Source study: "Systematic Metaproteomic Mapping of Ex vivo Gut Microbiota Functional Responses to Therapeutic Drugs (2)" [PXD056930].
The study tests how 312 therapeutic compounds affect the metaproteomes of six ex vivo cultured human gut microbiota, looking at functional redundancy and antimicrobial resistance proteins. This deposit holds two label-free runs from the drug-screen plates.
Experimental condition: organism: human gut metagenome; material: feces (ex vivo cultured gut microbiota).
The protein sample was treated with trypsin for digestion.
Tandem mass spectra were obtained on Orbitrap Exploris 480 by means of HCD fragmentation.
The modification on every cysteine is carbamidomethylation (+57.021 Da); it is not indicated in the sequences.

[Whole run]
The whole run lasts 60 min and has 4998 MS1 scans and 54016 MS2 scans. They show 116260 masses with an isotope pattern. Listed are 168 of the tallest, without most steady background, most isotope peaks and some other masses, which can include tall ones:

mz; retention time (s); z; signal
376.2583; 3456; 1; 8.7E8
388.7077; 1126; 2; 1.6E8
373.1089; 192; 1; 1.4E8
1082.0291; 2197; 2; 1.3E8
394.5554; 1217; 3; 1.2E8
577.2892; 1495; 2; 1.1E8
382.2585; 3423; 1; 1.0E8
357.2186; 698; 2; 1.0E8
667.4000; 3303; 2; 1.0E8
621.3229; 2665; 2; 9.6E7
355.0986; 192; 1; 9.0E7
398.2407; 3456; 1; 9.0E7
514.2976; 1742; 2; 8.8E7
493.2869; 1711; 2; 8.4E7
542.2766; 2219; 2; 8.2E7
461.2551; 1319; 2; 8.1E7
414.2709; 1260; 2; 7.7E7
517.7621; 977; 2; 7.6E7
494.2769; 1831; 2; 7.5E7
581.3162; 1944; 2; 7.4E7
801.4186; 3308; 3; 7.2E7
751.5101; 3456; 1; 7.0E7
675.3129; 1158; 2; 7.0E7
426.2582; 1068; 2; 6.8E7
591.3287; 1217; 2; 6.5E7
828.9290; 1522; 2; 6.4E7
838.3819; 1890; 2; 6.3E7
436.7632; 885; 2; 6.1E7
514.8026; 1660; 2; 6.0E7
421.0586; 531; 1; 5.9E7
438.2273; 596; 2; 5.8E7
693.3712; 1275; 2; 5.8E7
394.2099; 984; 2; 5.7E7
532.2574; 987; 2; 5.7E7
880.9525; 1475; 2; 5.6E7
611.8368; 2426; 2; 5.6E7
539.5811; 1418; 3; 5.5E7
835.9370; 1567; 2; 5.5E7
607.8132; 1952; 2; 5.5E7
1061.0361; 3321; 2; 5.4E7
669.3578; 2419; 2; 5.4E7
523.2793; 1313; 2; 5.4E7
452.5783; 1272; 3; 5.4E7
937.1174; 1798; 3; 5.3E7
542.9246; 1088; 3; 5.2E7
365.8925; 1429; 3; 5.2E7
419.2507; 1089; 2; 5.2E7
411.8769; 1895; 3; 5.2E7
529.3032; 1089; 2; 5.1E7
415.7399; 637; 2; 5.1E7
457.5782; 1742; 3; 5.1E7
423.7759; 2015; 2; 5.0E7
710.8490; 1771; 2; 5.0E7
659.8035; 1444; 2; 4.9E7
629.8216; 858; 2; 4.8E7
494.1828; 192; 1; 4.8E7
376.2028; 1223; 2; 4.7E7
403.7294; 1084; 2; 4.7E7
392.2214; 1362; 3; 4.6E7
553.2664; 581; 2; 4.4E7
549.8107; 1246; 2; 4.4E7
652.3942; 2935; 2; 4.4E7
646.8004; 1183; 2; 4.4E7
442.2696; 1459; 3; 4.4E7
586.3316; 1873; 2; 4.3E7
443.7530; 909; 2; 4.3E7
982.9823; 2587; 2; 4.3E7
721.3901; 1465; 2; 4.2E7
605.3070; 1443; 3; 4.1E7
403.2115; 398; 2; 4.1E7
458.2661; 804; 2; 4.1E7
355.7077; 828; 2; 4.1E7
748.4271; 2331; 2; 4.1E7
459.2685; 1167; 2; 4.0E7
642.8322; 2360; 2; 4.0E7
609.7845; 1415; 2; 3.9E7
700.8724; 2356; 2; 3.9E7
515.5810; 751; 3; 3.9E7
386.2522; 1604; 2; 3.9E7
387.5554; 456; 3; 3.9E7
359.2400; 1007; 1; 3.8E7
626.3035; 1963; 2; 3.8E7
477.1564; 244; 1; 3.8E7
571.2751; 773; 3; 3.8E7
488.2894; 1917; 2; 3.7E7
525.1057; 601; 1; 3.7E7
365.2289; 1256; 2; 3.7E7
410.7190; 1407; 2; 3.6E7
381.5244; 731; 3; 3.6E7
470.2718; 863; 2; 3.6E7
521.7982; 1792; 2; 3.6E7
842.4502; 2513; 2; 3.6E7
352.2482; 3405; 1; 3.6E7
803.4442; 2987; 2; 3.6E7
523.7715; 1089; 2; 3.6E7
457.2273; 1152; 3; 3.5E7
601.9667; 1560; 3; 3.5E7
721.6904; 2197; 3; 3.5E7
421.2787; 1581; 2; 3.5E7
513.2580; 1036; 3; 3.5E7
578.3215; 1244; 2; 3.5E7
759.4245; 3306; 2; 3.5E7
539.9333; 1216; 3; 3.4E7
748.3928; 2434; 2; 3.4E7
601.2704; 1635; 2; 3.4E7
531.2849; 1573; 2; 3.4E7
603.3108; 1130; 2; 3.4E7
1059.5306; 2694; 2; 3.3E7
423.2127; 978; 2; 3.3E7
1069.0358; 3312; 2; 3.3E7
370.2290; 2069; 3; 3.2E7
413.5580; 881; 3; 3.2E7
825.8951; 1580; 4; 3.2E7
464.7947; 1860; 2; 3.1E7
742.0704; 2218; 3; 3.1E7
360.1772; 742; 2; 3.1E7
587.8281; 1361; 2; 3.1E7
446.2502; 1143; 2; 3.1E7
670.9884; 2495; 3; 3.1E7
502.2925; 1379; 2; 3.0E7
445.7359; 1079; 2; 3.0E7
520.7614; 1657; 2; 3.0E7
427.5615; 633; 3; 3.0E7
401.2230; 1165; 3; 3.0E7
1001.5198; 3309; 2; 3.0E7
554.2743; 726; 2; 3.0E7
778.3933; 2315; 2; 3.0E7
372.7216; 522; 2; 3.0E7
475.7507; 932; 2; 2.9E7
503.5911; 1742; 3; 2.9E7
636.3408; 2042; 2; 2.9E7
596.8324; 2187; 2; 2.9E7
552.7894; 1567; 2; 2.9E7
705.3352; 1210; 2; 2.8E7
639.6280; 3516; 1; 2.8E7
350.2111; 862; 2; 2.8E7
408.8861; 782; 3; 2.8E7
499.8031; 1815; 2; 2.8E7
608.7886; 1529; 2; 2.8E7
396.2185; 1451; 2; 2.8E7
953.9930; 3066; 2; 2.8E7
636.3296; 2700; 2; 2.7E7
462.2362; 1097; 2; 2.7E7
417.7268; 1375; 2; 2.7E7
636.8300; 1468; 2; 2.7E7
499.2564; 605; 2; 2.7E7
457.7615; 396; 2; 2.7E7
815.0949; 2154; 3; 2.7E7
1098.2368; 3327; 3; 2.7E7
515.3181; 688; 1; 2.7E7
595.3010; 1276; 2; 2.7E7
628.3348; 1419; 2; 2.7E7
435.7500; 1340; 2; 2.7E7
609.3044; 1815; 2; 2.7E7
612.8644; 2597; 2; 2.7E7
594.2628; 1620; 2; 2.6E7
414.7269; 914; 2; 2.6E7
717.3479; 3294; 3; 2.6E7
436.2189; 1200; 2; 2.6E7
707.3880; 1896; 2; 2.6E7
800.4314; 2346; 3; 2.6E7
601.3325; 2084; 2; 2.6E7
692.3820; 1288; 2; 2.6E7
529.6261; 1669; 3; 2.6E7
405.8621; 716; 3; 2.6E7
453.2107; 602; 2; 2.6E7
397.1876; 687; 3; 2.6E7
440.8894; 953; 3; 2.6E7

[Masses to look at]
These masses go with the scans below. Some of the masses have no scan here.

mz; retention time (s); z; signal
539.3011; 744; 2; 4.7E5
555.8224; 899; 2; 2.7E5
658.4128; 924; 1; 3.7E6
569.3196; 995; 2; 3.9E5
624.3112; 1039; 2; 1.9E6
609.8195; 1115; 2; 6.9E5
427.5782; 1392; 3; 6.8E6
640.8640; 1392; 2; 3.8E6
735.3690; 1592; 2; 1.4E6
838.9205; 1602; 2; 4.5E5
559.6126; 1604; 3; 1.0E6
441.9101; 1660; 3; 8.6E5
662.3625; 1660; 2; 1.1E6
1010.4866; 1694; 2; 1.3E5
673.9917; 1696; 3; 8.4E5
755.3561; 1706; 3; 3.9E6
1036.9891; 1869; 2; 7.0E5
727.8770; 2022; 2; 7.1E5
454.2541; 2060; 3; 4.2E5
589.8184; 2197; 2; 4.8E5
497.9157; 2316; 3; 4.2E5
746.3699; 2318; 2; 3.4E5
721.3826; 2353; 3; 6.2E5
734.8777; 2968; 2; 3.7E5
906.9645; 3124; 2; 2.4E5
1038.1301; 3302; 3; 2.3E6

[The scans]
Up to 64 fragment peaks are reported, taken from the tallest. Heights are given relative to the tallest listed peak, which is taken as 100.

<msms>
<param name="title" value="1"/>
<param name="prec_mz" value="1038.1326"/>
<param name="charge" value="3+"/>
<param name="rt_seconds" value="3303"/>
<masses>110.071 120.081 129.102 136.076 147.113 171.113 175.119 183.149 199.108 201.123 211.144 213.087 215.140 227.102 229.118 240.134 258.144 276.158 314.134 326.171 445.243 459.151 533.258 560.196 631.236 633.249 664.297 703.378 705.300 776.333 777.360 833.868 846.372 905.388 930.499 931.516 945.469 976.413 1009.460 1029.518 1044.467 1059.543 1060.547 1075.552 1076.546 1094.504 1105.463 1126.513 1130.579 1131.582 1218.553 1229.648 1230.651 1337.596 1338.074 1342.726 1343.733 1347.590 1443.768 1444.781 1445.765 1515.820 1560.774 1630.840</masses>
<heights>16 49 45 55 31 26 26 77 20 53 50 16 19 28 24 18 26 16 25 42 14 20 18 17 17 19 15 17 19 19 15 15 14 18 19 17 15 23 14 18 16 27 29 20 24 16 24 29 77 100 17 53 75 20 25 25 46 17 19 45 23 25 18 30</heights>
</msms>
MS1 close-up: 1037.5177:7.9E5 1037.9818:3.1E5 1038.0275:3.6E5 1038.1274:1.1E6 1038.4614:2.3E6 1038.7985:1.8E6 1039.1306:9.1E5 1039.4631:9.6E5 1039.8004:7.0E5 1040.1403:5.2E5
Top candidate: DLPIFCDPNWDHAALEIEAEAGDAADEK
Match confidence: 99%
Labelled peaks:
| m/z | ion |
|---|---|
| 110.07 | Imm-H |
| 120.08 | Imm-F |
| 129.10 | y1-H2O |
| 147.11 | y1 |
| 201.12 | a2 |
| 229.12 | b2 |
| 258.14 | y2-H2O |
| 276.16 | y2 |
| 326.17 | b3 |
| 533.26 | y5 |
| 705.30 | y7 |
| 776.33 | y8 |
| 905.39 | y9 |
| 976.41 | y10 |
| 1105.46 | y11 |
| 1126.51 | y21++ |
| 1218.55 | y12 |
| 1347.59 | y13 |

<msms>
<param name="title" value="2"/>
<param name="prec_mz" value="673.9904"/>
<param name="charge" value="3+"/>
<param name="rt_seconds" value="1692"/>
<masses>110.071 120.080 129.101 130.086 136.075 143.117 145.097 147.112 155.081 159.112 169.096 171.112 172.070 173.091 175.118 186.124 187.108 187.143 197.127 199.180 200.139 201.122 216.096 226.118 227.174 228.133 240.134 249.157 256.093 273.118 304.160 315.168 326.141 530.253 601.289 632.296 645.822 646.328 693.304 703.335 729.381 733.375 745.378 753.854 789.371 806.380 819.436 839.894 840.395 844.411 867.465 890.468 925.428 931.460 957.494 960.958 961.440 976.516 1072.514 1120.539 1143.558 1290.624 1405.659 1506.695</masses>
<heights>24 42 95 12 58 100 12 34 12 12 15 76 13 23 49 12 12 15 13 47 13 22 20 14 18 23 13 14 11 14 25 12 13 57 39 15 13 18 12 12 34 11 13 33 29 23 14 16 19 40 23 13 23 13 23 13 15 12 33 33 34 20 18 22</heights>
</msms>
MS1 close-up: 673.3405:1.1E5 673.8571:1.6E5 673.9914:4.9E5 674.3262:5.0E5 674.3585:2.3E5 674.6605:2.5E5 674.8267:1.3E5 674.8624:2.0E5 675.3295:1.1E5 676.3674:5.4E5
Top candidate: VAGNTATDFAN[Deamidated]IDKAPEER
Match confidence: 99%
Labelled peaks:
| m/z | ion |
|---|---|
| 120.08 | Imm-F |
| 143.12 | a2 |
| 145.10 | internal TA-CO |
| 155.08 | internal TA-H2O |
| 169.10 | internal AP |
| 171.11 | b2 |
| 172.07 | internal GN |
| 173.09 | internal TA |
| 175.12 | y1 |
| 200.14 | a3 |
| 216.10 | internal NT |
| 228.13 | b3 |
| 273.12 | internal GNT |
| 304.16 | y2 |
| 530.25 | y4 |
| 601.29 | y5 |
| 645.82 | y11++ |
| 646.33 | y11++ 13C |
| 703.34 | y12++ |
| 729.38 | y6 |
| 753.85 | y13++ |
| 789.37 | y14++ |
| 839.89 | y15++ |
| 840.40 | y15++ 13C |
| 844.41 | y7 |
| 925.43 | y17++ |
| 957.49 | y8 |
| 1072.51 | y9 |
| 1143.56 | y10 |
| 1290.62 | y11 |
| 1405.66 | y12 |
| 1506.70 | y13 |

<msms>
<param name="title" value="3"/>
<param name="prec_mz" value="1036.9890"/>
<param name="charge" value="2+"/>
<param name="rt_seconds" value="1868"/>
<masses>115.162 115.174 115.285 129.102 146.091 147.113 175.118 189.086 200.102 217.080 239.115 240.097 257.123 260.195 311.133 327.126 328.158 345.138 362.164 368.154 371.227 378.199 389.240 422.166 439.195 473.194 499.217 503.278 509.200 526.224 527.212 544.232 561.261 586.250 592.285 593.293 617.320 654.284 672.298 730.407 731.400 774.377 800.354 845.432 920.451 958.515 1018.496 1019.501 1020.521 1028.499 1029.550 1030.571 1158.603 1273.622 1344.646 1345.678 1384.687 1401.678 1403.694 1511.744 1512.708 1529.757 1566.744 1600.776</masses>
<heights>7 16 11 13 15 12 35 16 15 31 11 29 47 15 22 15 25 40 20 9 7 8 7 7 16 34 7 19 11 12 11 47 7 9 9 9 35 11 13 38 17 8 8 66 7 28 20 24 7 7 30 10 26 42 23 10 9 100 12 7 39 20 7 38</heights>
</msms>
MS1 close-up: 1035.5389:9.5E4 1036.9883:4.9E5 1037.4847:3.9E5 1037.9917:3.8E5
Top candidate: SEQQAQGADEAIDLNNELK
Match confidence: 99%
Labelled peaks:
| m/z | ion |
|---|---|
| 129.10 | y1-H2O |
| 147.11 | y1 |
| 189.09 | a2 |
| 200.10 | internal QA |
| 217.08 | b2 |
| 257.12 | internal QQ |
| 260.20 | y2 |
| 327.13 | b3-H2O |
| 328.16 | internal QQA |
| 345.14 | b3 |
| 371.23 | y3-H2O |
| 389.24 | y3 |
| 473.19 | b4 |
| 503.28 | y4 |
| 526.22 | b5-H2O |
| 527.21 | b5-NH3 |
| 544.23 | b5 |
| 617.32 | y5 |
| 654.28 | b6-H2O |
| 672.30 | b6 |
| 730.41 | y6 |
| 800.35 | b8 |
| 845.43 | y7 |
| 958.52 | y8 |
| 1029.55 | y9 |
| 1158.60 | y10 |
| 1273.62 | y11 |
| 1344.65 | y12 |
| 1401.68 | y13 |
| 1511.74 | y14-H2O |
| 1512.71 | y14-NH3 |
| 1529.76 | y14 |
| 1600.78 | y15 |

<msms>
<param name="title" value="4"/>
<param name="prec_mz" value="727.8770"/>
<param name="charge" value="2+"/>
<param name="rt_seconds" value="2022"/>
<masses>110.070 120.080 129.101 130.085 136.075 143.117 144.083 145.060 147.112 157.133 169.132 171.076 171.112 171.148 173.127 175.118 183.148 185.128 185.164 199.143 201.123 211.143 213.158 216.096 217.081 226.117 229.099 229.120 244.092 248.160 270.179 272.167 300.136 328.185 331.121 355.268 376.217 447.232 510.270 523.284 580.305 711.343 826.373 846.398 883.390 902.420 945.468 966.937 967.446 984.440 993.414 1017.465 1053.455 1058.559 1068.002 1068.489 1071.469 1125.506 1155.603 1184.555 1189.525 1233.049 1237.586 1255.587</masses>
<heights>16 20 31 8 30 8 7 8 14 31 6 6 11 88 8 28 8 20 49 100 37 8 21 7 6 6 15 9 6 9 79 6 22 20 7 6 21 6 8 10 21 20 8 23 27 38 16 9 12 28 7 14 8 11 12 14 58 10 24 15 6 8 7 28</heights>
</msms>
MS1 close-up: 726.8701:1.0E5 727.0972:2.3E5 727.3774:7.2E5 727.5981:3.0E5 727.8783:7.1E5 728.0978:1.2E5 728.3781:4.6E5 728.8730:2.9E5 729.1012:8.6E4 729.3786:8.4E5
Top candidate: VVALSTGDMGFGATK via the M+1 peak
Match confidence: 99%
Labelled peaks:
| m/z | ion |
|---|---|
| 120.08 | Imm-F |
| 129.10 | y1-H2O |
| 130.09 | y1-NH3 |
| 143.12 | internal VA-CO |
| 147.11 | y1 |
| 157.13 | internal AL-CO |
| 171.11 | internal VA |
| 171.15 | a2 |
| 173.13 | internal LS-CO |
| 185.13 | internal AL |
| 199.14 | b2 |
| 201.12 | internal LS |
| 248.16 | y2 |
| 270.18 | b3 |
| 376.22 | y4 |
| 523.28 | y5 |
| 580.31 | y6 |
| 711.34 | y7 |
| 826.37 | y8 |
| 883.39 | y9 |
| 984.44 | y10 |
| 1053.46 | y11-H2O |
| 1071.47 | y11 |
| 1184.56 | y12 |
| 1237.59 | y13-H2O |
| 1255.59 | y13 |

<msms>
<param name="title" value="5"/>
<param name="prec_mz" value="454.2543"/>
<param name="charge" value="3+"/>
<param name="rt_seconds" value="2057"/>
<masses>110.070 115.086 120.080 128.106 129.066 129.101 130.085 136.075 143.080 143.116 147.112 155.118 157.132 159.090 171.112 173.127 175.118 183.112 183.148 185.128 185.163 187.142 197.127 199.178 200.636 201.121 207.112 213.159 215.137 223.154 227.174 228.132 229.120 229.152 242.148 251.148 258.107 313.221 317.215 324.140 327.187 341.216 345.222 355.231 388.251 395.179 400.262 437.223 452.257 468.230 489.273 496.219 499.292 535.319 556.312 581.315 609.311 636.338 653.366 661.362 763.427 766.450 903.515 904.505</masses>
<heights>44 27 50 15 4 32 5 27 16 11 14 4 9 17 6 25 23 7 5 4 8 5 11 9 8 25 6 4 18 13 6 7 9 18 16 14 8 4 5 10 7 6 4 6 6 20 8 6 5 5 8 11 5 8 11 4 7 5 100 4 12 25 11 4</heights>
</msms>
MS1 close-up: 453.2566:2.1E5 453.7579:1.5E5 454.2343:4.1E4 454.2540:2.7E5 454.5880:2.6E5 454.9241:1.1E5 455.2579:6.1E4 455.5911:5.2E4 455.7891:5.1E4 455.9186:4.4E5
Top candidate: VTAWHLPGGPGIR
Match confidence: 99%
Labelled peaks:
| m/z | ion |
|---|---|
| 110.07 | Imm-H |
| 159.09 | Imm-W |
| 173.13 | a2 |
| 175.12 | y1 |
| 183.11 | b2-H2O |
| 201.12 | b2 |
| 327.19 | y7++ |
| 345.22 | y3 |
| 395.18 | internal AWH |
| 437.22 | internal WHL |
| 452.26 | y9++ |
| 499.29 | y5 |
| 556.31 | y6 |
| 636.34 | y7-NH3 |
| 653.37 | y7 |
| 766.45 | y8 |
| 903.52 | y9 |

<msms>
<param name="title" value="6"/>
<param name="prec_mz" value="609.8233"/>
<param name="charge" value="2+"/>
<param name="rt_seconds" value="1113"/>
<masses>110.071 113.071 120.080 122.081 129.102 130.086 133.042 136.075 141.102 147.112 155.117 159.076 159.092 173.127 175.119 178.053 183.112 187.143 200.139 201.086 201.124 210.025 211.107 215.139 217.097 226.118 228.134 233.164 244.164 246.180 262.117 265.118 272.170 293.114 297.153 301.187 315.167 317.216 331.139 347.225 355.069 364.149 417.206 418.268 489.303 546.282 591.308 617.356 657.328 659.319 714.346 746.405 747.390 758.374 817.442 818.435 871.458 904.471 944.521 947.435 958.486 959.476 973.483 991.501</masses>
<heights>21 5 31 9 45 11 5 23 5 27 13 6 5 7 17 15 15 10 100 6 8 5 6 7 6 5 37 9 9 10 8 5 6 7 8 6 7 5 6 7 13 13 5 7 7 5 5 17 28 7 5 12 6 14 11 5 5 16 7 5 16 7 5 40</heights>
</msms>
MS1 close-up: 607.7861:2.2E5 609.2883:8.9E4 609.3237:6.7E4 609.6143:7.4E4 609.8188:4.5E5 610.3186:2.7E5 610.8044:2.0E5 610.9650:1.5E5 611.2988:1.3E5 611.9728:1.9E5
Top candidate: NLSSAEGAAATVK
Match confidence: 99%
Labelled peaks:
| m/z | ion |
|---|---|
| 129.10 | y1-H2O |
| 130.09 | y1-NH3 |
| 147.11 | y1 |
| 159.08 | internal SA |
| 173.13 | internal LS-CO |
| 183.11 | internal LS-H2O |
| 200.14 | a2 |
| 201.09 | internal AE |
| 201.12 | internal LS |
| 211.11 | b2-NH3 |
| 228.13 | b2 |
| 246.18 | y2 |
| 297.15 | b3-H2O |
| 315.17 | b3 |
| 347.23 | y3 |
| 418.27 | y4 |
| 489.30 | y5 |
| 617.36 | y7 |
| 746.41 | y8 |
| 817.44 | y9 |
| 904.47 | y10 |
| 973.48 | y11-H2O |
| 991.50 | y11 |

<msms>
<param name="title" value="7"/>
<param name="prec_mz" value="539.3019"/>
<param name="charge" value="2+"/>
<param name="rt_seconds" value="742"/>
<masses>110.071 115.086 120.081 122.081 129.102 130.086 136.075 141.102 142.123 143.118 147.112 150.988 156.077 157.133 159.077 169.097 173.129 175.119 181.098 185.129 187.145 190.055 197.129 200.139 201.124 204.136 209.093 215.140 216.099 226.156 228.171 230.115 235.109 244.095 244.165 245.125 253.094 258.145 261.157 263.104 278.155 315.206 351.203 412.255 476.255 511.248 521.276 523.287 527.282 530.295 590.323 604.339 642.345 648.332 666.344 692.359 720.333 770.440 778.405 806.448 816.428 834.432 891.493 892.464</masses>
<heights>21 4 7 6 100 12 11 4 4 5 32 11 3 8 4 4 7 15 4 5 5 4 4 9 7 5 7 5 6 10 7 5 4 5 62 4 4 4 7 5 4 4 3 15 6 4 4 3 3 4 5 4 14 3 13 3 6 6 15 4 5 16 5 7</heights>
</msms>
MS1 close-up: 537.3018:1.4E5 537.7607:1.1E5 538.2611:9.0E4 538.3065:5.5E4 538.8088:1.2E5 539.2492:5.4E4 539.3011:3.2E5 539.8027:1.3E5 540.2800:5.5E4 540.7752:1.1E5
Top candidate: [Gln->pyro-Glu]-QPVKTEPAPK
Match confidence: 99%
Labelled peaks:
| m/z | ion |
|---|---|
| 129.10 | y1-H2O |
| 130.09 | y1-NH3 |
| 147.11 | y1 |
| 181.10 | a2 |
| 209.09 | b2 |
| 226.16 | y2-H2O |
| 244.17 | y2 |
| 315.21 | y3 |
| 412.26 | y4 |
| 523.29 | y5-H2O |
| 530.30 | parent-H2O++ |
| 642.35 | y6 |
| 648.33 | b6-H2O |
| 666.34 | b6 |
| 770.44 | y7 |
| 816.43 | b8-H2O |
| 834.43 | b8 |

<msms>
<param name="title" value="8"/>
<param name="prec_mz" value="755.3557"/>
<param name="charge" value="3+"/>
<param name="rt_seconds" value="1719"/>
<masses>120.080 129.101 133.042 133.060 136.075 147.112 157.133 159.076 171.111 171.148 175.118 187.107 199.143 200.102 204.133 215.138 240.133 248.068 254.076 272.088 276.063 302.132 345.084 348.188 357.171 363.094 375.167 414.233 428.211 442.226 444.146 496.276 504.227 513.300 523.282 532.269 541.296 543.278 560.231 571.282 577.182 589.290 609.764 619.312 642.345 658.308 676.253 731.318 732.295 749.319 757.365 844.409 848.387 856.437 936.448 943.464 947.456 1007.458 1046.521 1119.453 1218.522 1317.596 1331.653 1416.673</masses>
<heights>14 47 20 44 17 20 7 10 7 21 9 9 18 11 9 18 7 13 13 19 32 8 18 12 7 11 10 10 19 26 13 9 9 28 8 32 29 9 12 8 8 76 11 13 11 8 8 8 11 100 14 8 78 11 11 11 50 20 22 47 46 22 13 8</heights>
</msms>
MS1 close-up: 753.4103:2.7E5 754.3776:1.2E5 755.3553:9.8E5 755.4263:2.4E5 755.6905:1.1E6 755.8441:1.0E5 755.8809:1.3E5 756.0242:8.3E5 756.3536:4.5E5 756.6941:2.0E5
Top candidate: DCSVDVEKGEVVVVCGPSGSGK
Match confidence: 99%
Labelled peaks:
| m/z | ion |
|---|---|
| 129.10 | y1-H2O |
| 133.04 | Imm-C(cam) |
| 147.11 | y1 |
| 171.15 | internal VV-CO |
| 187.11 | y2-NH3 |
| 199.14 | internal VV |
| 204.13 | y2 |
| 248.07 | a2 |
| 276.06 | b2 |
| 302.13 | internal SVD |
| 345.08 | b3-H2O |
| 348.19 | y4 |
| 363.09 | b3 |
| 375.17 | y8++ |
| 414.23 | internal VEKG |
| 444.15 | b4-H2O |
| 532.27 | y6 |
| 560.23 | b10++ |
| 571.28 | y7-H2O |
| 577.18 | b5 |
| 589.29 | y7 |
| 609.76 | b11++ |
| 676.25 | b6 |
| 732.30 | y8-NH3 |
| 749.32 | y8 |
| 848.39 | y9 |
| 947.46 | y10 |
| 1046.52 | y11 |
| 1119.45 | b10 |
| 1218.52 | b11 |
| 1317.60 | b12 |
| 1331.65 | y14 |

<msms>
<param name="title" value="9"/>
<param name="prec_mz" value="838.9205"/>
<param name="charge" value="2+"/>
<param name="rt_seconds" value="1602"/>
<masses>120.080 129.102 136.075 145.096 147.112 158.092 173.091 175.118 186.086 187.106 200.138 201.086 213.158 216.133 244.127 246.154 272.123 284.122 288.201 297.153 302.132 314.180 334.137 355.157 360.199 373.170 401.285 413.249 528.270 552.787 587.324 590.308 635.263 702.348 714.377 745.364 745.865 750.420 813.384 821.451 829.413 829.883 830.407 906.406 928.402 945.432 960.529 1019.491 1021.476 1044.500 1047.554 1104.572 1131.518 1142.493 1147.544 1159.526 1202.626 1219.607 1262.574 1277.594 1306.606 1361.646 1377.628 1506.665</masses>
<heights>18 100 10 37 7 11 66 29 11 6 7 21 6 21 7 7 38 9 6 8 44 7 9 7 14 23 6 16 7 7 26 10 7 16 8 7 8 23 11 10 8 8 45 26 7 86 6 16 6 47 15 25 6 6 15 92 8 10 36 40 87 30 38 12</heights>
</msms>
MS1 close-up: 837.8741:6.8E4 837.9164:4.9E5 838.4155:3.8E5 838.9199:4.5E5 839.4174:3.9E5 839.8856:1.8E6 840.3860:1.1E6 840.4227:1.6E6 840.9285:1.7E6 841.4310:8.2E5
Top candidate: GDVVSDGPEAPHDILR
Match confidence: 99%
Labelled peaks:
| m/z | ion |
|---|---|
| 158.09 | y1-NH3 |
| 175.12 | y1 |
| 244.13 | a3 |
| 272.12 | b3 |
| 288.20 | y2 |
| 401.29 | y3 |
| 552.79 | y10++ |
| 750.42 | y6 |
| 821.45 | y7 |
| 830.41 | parent-NH3++ |
| 1047.55 | y9 |
| 1104.57 | y10 |
| 1219.61 | y11 |
Probable co-eluting peptide: TAEAFDVDQDNINAR (2+, m/z 839.89): b2 173.09, y2 246.15, b3 302.13, y3 360.20, b4 373.17, y5 587.32, b6 635.26, y6 702.35, y8 945.43, y9 1044.50, y10 1159.53, y12 1377.63, y13 1506.67

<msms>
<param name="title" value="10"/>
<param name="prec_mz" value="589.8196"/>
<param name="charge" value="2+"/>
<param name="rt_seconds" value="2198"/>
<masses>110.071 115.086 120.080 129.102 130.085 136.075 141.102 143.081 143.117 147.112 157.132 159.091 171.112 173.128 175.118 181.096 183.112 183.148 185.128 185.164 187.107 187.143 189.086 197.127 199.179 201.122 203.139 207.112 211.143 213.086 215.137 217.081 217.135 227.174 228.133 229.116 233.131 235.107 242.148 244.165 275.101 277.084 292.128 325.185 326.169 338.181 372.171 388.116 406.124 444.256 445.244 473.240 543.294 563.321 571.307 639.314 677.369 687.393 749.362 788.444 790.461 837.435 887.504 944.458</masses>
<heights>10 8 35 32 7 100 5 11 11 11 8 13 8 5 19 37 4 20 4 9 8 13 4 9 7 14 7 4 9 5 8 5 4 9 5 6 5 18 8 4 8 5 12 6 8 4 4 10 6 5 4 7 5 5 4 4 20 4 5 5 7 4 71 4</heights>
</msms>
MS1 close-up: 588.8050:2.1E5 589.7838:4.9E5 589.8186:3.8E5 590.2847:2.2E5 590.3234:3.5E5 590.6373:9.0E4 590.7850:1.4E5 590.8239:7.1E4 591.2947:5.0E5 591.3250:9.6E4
Top candidate: YQPINFAIGR
Match confidence: 99%
Labelled peaks:
| m/z | ion |
|---|---|
| 120.08 | Imm-F |
| 136.08 | Imm-Y |
| 175.12 | y1 |
| 242.15 | internal AIG |
| 275.10 | b2-NH3 |
| 292.13 | b2 |
| 325.19 | internal PIN |
| 444.26 | y8++ |
| 543.29 | internal PINFA |
| 563.32 | y5 |
| 677.37 | y6 |
| 887.50 | y8 |

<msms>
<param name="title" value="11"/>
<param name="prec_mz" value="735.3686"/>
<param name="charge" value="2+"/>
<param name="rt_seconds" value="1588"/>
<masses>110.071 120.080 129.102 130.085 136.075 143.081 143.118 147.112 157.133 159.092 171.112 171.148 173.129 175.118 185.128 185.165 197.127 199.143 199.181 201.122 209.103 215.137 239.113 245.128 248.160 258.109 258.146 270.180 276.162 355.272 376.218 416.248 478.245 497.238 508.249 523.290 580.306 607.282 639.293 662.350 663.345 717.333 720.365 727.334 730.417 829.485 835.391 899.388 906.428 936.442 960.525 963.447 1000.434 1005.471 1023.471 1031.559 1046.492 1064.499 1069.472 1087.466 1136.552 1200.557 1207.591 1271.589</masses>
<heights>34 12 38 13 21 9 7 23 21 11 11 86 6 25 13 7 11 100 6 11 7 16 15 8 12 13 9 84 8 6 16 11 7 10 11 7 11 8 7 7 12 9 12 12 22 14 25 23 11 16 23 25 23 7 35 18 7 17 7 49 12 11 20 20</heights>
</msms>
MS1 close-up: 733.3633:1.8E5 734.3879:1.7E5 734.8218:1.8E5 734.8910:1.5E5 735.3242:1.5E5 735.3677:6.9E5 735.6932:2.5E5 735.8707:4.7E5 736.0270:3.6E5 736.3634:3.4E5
Top candidate: VVALSTGDM[Oxidation]GFGATK
Match confidence: 99%
Labelled peaks:
| m/z | ion |
|---|---|
| 120.08 | Imm-F |
| 129.10 | y1-H2O |
| 130.09 | y1-NH3 |
| 143.12 | internal VA-CO |
| 147.11 | y1 |
| 157.13 | internal AL-CO |
| 171.11 | internal VA |
| 171.15 | a2 |
| 173.13 | internal LS-CO |
| 185.13 | internal AL |
| 199.14 | b2 |
| 201.12 | internal LS |
| 248.16 | y2 |
| 270.18 | b3 |
| 376.22 | y4 |
| 523.29 | y5 |
| 580.31 | y6 |
| 663.35 | y7-CH4SO |
| 727.33 | y7 |
| 899.39 | y9 |
| 936.44 | y10-CH4SO |
| 1000.43 | y10 |
| 1023.47 | y11-CH4SO |
| 1087.47 | y11 |
| 1136.55 | y12-CH4SO |
| 1200.56 | y12 |
| 1207.59 | y13-CH4SO |
| 1271.59 | y13 |
Probable co-eluting peptide: AADM[Oxidation]TGADIEAMTR (2+, m/z 734.82): b2 143.08, y1 175.12, b3 258.11, y4 478.25, y5 607.28, y6 720.37, y7 835.39, y8 906.43, y9 963.45, y10 1064.50

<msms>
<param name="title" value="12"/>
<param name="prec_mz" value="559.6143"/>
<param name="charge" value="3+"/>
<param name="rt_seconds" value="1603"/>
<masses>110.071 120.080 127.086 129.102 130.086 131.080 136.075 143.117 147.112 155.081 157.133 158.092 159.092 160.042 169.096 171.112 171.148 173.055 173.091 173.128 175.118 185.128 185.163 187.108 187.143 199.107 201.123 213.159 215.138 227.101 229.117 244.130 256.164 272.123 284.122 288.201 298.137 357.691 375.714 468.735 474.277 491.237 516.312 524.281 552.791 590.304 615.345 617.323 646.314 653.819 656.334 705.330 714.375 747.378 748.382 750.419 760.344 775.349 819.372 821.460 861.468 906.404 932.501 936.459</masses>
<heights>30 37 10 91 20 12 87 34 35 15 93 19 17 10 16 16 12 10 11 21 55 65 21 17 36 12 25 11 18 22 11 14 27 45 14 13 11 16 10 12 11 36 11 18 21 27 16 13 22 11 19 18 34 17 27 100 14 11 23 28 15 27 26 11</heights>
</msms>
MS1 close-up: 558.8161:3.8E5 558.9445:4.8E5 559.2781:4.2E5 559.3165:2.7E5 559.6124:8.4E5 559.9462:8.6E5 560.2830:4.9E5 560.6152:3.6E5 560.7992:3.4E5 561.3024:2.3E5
The same neutral mass as scan 9, at another charge and at about the same time. Shared peaks include that scan's b3, y1, y2, y6, y7 and y10++.
Top candidate: GDVVSDGPEAPHDILR
Match confidence: 99%
Labelled peaks:
| m/z | ion |
|---|---|
| 110.07 | Imm-H |
| 158.09 | y1-NH3 |
| 173.06 | b2 |
| 175.12 | y1 |
| 244.13 | a3 |
| 272.12 | b3 |
| 284.12 | internal GPE |
| 288.20 | y2 |
| 298.14 | internal PEA |
| 375.71 | y6++ |
| 516.31 | y4 |
| 524.28 | y9++ |
| 552.79 | y10++ |
| 653.82 | y12++ |
| 750.42 | y6 |
| 821.46 | y7 |

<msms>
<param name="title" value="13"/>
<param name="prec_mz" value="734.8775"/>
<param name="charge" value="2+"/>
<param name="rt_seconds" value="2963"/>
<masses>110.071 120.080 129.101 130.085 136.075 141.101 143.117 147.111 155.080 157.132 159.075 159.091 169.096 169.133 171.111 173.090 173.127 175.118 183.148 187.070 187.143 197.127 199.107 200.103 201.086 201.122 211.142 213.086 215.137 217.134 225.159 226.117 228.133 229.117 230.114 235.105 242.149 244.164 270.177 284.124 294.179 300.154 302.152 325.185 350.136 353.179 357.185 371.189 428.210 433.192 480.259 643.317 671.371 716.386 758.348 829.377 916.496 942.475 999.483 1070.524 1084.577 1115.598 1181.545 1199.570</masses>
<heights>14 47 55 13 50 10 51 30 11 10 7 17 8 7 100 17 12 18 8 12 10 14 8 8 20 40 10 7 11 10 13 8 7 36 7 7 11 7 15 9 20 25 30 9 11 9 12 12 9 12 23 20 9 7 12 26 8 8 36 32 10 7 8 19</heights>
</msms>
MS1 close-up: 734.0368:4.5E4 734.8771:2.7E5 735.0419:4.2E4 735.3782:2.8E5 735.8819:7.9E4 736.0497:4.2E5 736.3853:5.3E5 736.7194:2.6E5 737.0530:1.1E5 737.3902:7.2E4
Top candidate: VAVEAGIADYWFK
Match confidence: 99%
Labelled peaks:
| m/z | ion |
|---|---|
| 120.08 | Imm-F |
| 129.10 | y1-H2O |
| 130.09 | y1-NH3 |
| 136.08 | Imm-Y |
| 143.12 | a2 |
| 147.11 | y1 |
| 159.08 | internal AD-CO |
| 159.09 | Imm-W |
| 171.11 | b2 |
| 173.09 | internal EA-CO |
| 187.07 | internal AD |
| 201.09 | internal EA |
| 201.12 | internal VE-CO |
| 229.12 | internal VE |
| 242.15 | internal AGI |
| 270.18 | b3 |
| 294.18 | y2 |
| 300.15 | internal AVE |
| 371.19 | internal AVEA |
| 480.26 | y3 |
| 643.32 | y4 |
| 758.35 | y5 |
| 829.38 | y6 |
| 942.48 | y7 |
| 999.48 | y8 |
| 1070.52 | y9 |
| 1181.55 | y10-H2O |
| 1199.57 | y10 |

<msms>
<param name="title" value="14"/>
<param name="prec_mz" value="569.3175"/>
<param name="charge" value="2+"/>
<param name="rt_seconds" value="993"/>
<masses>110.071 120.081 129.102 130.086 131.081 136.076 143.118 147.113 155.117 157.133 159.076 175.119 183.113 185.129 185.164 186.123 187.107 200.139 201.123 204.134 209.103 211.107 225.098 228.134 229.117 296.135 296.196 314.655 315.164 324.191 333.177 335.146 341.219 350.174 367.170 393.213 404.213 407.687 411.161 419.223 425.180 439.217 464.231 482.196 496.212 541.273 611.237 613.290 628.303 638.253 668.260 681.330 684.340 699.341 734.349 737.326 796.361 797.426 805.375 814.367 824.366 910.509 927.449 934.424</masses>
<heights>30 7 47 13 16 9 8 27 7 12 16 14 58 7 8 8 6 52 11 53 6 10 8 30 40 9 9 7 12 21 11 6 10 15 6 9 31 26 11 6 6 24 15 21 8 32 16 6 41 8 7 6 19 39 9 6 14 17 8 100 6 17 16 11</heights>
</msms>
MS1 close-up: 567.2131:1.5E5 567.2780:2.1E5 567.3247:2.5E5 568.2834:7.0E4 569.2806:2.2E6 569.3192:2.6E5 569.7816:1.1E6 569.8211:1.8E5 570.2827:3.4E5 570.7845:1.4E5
Top candidate: NILIAGHAGSGK
Match confidence: 90%
Labelled peaks:
| m/z | ion |
|---|---|
| 110.07 | Imm-H |
| 129.10 | y1-H2O |
| 130.09 | y1-NH3 |
| 147.11 | y1 |
| 186.12 | y2-H2O |
| 187.11 | y2-NH3 |
| 200.14 | a2 |
| 204.13 | y2 |
| 211.11 | b2-NH3 |
| 228.13 | b2 |
| 324.19 | b3-NH3 |
| 341.22 | b3 |
| 419.22 | y5 |
| 684.34 | y8 |
| 797.43 | y9 |
| 910.51 | y10 |

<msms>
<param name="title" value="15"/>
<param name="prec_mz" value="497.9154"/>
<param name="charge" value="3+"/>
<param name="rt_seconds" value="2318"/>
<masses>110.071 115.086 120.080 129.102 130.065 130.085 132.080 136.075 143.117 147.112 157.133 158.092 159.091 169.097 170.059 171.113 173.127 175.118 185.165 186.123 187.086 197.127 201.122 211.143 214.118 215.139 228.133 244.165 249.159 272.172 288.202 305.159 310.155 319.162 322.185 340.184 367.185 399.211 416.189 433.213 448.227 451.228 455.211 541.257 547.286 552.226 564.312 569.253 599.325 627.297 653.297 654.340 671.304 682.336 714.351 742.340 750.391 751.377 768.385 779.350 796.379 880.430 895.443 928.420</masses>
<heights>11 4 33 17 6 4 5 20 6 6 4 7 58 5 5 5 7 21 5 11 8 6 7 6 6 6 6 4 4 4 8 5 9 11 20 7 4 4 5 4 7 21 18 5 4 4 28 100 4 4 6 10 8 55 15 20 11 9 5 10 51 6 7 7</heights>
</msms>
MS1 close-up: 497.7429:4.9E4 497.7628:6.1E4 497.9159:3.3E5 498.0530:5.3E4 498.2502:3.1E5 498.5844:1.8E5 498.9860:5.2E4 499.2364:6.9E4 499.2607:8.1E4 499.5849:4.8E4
Top candidate: DGSRPASAWLEFR
Match confidence: 99%
Labelled peaks:
| m/z | ion |
|---|---|
| 120.08 | Imm-F |
| 158.09 | y1-NH3 |
| 159.09 | Imm-W |
| 175.12 | y1 |
| 305.16 | y2-NH3 |
| 322.19 | y2 |
| 367.19 | y5-NH3++ |
| 416.19 | b4 |
| 433.21 | y3-H2O |
| 451.23 | y3 |
| 547.29 | y4-NH3 |
| 564.31 | y4 |
| 653.30 | b7-H2O |
| 671.30 | b7 |
| 714.35 | a8 |
| 742.34 | b8 |
| 750.39 | y5 |
| 928.42 | b9 |

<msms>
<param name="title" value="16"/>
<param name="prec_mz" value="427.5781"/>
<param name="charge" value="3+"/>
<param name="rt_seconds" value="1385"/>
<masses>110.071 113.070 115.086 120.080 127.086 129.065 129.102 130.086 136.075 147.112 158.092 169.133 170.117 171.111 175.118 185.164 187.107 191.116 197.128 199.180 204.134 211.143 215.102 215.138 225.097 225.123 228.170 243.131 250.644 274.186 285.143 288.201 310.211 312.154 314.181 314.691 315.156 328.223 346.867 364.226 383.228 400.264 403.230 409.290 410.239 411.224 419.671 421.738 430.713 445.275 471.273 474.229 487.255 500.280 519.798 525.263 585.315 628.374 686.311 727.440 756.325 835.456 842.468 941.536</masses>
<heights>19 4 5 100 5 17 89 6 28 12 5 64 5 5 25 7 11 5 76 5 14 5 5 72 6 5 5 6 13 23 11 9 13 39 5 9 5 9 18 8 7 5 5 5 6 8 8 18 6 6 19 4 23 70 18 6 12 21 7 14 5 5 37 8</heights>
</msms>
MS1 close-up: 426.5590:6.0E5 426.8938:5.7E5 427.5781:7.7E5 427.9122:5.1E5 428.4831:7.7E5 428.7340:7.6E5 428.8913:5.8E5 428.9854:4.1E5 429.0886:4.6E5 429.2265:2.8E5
Top candidate: EIPVDVKPEVR
Match confidence: 99%
Labelled peaks:
| m/z | ion |
|---|---|
| 158.09 | y1-NH3 |
| 175.12 | y1 |
| 215.14 | a2 |
| 225.12 | b2-H2O |
| 243.13 | b2 |
| 250.64 | y4++ |
| 274.19 | y2 |
| 310.21 | internal IPV |
| 312.15 | internal PVD |
| 314.69 | y5++ |
| 346.87 | y9+++ |
| 364.23 | y6++ |
| 403.23 | y3 |
| 411.22 | internal PVDV |
| 421.74 | y7++ |
| 471.27 | y8++ |
| 500.28 | y4 |
| 519.80 | y9++ |
| 628.37 | y5 |
| 727.44 | y6 |
| 842.47 | y7 |
| 941.54 | y8 |

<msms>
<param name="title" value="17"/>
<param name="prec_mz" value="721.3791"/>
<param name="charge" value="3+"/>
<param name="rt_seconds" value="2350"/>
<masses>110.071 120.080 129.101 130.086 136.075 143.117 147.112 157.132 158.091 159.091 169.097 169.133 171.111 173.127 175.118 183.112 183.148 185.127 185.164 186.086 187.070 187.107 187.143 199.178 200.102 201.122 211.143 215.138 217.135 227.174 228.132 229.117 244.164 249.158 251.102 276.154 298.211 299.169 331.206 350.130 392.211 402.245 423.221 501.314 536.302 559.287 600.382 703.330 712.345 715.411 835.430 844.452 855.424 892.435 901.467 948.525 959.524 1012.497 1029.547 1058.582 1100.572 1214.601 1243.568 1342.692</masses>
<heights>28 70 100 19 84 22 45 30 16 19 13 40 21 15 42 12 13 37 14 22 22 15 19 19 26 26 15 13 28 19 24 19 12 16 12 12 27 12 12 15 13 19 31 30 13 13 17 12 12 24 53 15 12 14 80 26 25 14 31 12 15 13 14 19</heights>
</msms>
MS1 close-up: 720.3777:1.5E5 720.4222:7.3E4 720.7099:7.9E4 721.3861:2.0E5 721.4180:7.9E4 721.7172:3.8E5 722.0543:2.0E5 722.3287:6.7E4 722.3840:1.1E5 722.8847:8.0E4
Top candidate: KLMGEYLINAQGEDVVAGVR
Match confidence: 99%
Labelled peaks:
| m/z | ion |
|---|---|
| 136.08 | Imm-Y |
| 158.09 | y1-NH3 |
| 175.12 | y1 |
| 228.13 | internal VAG |
| 299.17 | internal INA |
| 331.21 | y3 |
| 402.25 | y4 |
| 501.31 | y5 |
| 559.29 | b5 |
| 600.38 | y6 |
| 715.41 | y7 |
| 835.43 | b7 |
| 844.45 | y8 |
| 901.47 | y9 |
| 948.53 | b8 |
| 1012.50 | y10-NH3 |
| 1029.55 | y10 |
| 1100.57 | y11 |
| 1214.60 | y12 |

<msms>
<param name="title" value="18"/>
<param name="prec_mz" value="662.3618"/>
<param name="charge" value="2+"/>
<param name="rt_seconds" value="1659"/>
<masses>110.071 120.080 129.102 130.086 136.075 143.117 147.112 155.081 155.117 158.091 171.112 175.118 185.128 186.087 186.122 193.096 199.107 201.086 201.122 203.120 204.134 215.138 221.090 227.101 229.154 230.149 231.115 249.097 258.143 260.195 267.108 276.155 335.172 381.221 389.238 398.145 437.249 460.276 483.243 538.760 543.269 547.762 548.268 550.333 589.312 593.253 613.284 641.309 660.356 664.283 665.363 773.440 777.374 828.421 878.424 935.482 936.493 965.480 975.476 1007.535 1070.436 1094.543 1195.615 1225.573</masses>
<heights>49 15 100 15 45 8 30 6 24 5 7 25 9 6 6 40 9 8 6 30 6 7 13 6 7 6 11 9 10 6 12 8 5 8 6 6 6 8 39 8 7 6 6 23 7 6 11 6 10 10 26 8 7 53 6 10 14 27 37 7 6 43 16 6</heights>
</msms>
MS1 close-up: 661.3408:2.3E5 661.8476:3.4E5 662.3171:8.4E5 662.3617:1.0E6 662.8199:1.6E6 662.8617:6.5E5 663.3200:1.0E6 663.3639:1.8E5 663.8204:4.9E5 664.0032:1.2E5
Top candidate: KTSAYLAEALEK
Match confidence: 99%
Labelled peaks:
| m/z | ion |
|---|---|
| 129.10 | y1-H2O |
| 130.09 | y1-NH3 |
| 136.08 | Imm-Y |
| 147.11 | y1 |
| 230.15 | b2 |
| 258.14 | y2-H2O |
| 276.16 | y2 |
| 389.24 | y3 |
| 460.28 | y4 |
| 589.31 | y5 |
| 660.36 | y6 |
| 773.44 | y7 |
| 935.48 | b9 |
| 936.49 | y8 |
| 1007.54 | y9 |
| 1195.62 | y11 |

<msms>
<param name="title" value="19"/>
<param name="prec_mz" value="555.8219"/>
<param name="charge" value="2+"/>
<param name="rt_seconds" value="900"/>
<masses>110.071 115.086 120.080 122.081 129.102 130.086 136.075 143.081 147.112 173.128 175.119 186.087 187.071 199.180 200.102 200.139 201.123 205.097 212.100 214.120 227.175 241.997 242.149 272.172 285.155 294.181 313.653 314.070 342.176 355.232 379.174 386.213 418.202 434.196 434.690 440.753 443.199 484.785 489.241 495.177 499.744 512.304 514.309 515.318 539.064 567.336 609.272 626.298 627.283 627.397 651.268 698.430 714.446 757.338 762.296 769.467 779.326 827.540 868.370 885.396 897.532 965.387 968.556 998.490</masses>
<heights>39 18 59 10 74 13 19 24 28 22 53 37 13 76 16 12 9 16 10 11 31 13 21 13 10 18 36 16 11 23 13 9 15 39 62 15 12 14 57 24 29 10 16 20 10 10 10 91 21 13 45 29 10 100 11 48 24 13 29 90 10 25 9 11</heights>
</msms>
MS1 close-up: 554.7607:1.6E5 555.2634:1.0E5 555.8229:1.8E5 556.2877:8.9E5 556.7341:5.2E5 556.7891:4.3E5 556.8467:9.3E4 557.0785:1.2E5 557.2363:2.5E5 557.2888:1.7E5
Top candidate: AAAQAAIKNPR
Match confidence: 99%
Labelled peaks:
| m/z | ion |
|---|---|
| 115.09 | a2 |
| 143.08 | b2 |
| 175.12 | y1 |
| 214.12 | b3 |
| 272.17 | y2 |
| 342.18 | b4 |
| 386.21 | y3 |
| 440.75 | y8-NH3++ |
| 484.79 | y9++ |
| 514.31 | y4 |
| 627.40 | y5 |
| 698.43 | y6 |
| 769.47 | y7 |
| 897.53 | y8 |
| 968.56 | y9 |

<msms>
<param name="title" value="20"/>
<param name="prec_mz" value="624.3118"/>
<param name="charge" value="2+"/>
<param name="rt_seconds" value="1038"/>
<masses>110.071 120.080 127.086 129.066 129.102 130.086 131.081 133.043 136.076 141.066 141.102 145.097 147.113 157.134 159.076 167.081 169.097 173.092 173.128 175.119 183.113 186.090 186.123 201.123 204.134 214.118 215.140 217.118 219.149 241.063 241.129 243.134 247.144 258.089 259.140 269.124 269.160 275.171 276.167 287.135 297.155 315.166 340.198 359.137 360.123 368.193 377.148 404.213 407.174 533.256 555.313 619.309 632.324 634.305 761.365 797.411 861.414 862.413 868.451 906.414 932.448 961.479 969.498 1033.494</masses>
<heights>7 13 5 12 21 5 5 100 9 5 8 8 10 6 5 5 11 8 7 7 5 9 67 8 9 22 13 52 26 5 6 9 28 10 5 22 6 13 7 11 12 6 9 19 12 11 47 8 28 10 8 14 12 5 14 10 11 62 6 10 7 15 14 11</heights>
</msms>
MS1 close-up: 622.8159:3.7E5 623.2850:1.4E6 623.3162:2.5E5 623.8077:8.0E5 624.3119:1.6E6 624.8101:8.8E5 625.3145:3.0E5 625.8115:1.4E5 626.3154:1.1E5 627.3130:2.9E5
Top candidate: AGGTVTEVEEAGK
Match confidence: 99%
Labelled peaks:
| m/z | ion |
|---|---|
| 129.07 | b2 |
| 129.10 | y1-H2O |
| 130.09 | y1-NH3 |
| 147.11 | y1 |
| 186.12 | y2-H2O |
| 204.13 | y2 |
| 259.14 | a4 |
| 269.12 | b4-H2O |
| 275.17 | y3 |
| 287.14 | b4 |
| 315.17 | internal GGTV |
| 368.19 | b5-H2O |
| 404.21 | y4 |
| 533.26 | y5 |
| 632.32 | y6 |
| 761.37 | y7 |
| 862.41 | y8 |
| 961.48 | y9 |

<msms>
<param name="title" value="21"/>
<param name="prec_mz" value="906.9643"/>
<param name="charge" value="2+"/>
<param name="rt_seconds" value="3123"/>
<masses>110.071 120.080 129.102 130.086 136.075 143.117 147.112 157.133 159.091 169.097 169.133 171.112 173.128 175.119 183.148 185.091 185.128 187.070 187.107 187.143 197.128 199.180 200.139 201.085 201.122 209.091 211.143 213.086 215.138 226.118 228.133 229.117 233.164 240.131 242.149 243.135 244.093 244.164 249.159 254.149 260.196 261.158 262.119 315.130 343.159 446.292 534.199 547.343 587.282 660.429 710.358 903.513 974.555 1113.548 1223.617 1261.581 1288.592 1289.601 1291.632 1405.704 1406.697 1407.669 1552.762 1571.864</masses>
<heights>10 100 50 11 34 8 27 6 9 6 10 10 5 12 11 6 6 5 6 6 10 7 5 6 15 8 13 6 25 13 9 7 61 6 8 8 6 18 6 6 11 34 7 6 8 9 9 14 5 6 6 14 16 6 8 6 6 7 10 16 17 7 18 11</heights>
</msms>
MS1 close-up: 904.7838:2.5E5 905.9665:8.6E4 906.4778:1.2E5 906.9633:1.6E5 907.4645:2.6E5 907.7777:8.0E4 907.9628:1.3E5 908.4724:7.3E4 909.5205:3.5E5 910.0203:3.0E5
Top candidate: FLFNN[Ammonia-loss]GYADQITSVLK
Match confidence: 55%
Other contenders: FLFN[Ammonia-loss]NGYADQITSVLK [20%]
Labelled peaks (first sequence):
| m/z | ion |
|---|---|
| 120.08 | Imm-F |
| 129.10 | y1-H2O |
| 130.09 | y1-NH3 |
| 136.08 | Imm-Y |
| 147.11 | y1 |
| 169.10 | internal SV-H2O |
| 187.07 | internal AD |
| 187.11 | internal SV |
| 187.14 | internal IT-CO |
| 197.13 | internal IT-H2O |
| 215.14 | internal IT |
| 233.16 | a2 |
| 242.15 | internal QI |
| 244.09 | internal DQ |
| 260.20 | y2 |
| 261.16 | b2 |
| 262.12 | internal FN |
| 315.13 | internal ADQ |
| 446.29 | y4 |
| 547.34 | y5 |
| 660.43 | y6 |
| 903.51 | y8 |
| 974.56 | y9 |
| 1291.63 | y12 |
| 1405.70 | y13 |
| 1406.70 | y13 13C |
| 1552.76 | y14 |

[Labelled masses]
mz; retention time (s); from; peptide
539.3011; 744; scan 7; [Gln->pyro-Glu]-QPVKTEPAPK
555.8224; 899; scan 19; AAAQAAIKNPR
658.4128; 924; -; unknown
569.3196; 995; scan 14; NILIAGHAGSGK
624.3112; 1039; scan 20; AGGTVTEVEEAGK
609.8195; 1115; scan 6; NLSSAEGAAATVK
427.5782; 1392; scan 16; EIPVDVKPEVR
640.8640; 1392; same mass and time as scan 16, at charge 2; EIPVDVKPEVR
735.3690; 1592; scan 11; VVALSTGDM[Oxidation]GFGATK
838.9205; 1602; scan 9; GDVVSDGPEAPHDILR
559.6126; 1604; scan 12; GDVVSDGPEAPHDILR
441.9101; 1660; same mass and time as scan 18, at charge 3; KTSAYLAEALEK
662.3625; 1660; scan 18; KTSAYLAEALEK
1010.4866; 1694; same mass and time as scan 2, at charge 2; VAGNTATDFAN[Deamidated]IDKAPEER
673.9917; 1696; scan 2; VAGNTATDFAN[Deamidated]IDKAPEER
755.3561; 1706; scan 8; DCSVDVEKGEVVVVCGPSGSGK
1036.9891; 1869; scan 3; SEQQAQGADEAIDLNNELK
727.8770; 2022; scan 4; VVALSTGDMGFGATK via the M+1 peak
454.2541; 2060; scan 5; VTAWHLPGGPGIR
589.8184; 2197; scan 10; YQPINFAIGR
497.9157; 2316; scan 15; DGSRPASAWLEFR
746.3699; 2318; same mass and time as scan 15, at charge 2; DGSRPASAWLEFR
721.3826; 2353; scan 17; KLMGEYLINAQGEDVVAGVR
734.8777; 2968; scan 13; VAVEAGIADYWFK
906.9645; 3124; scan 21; FLFNN[Ammonia-loss]GYADQITSVLK (uncertain)
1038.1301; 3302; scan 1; DLPIFCDPNWDHAALEIEAEAGDAADEK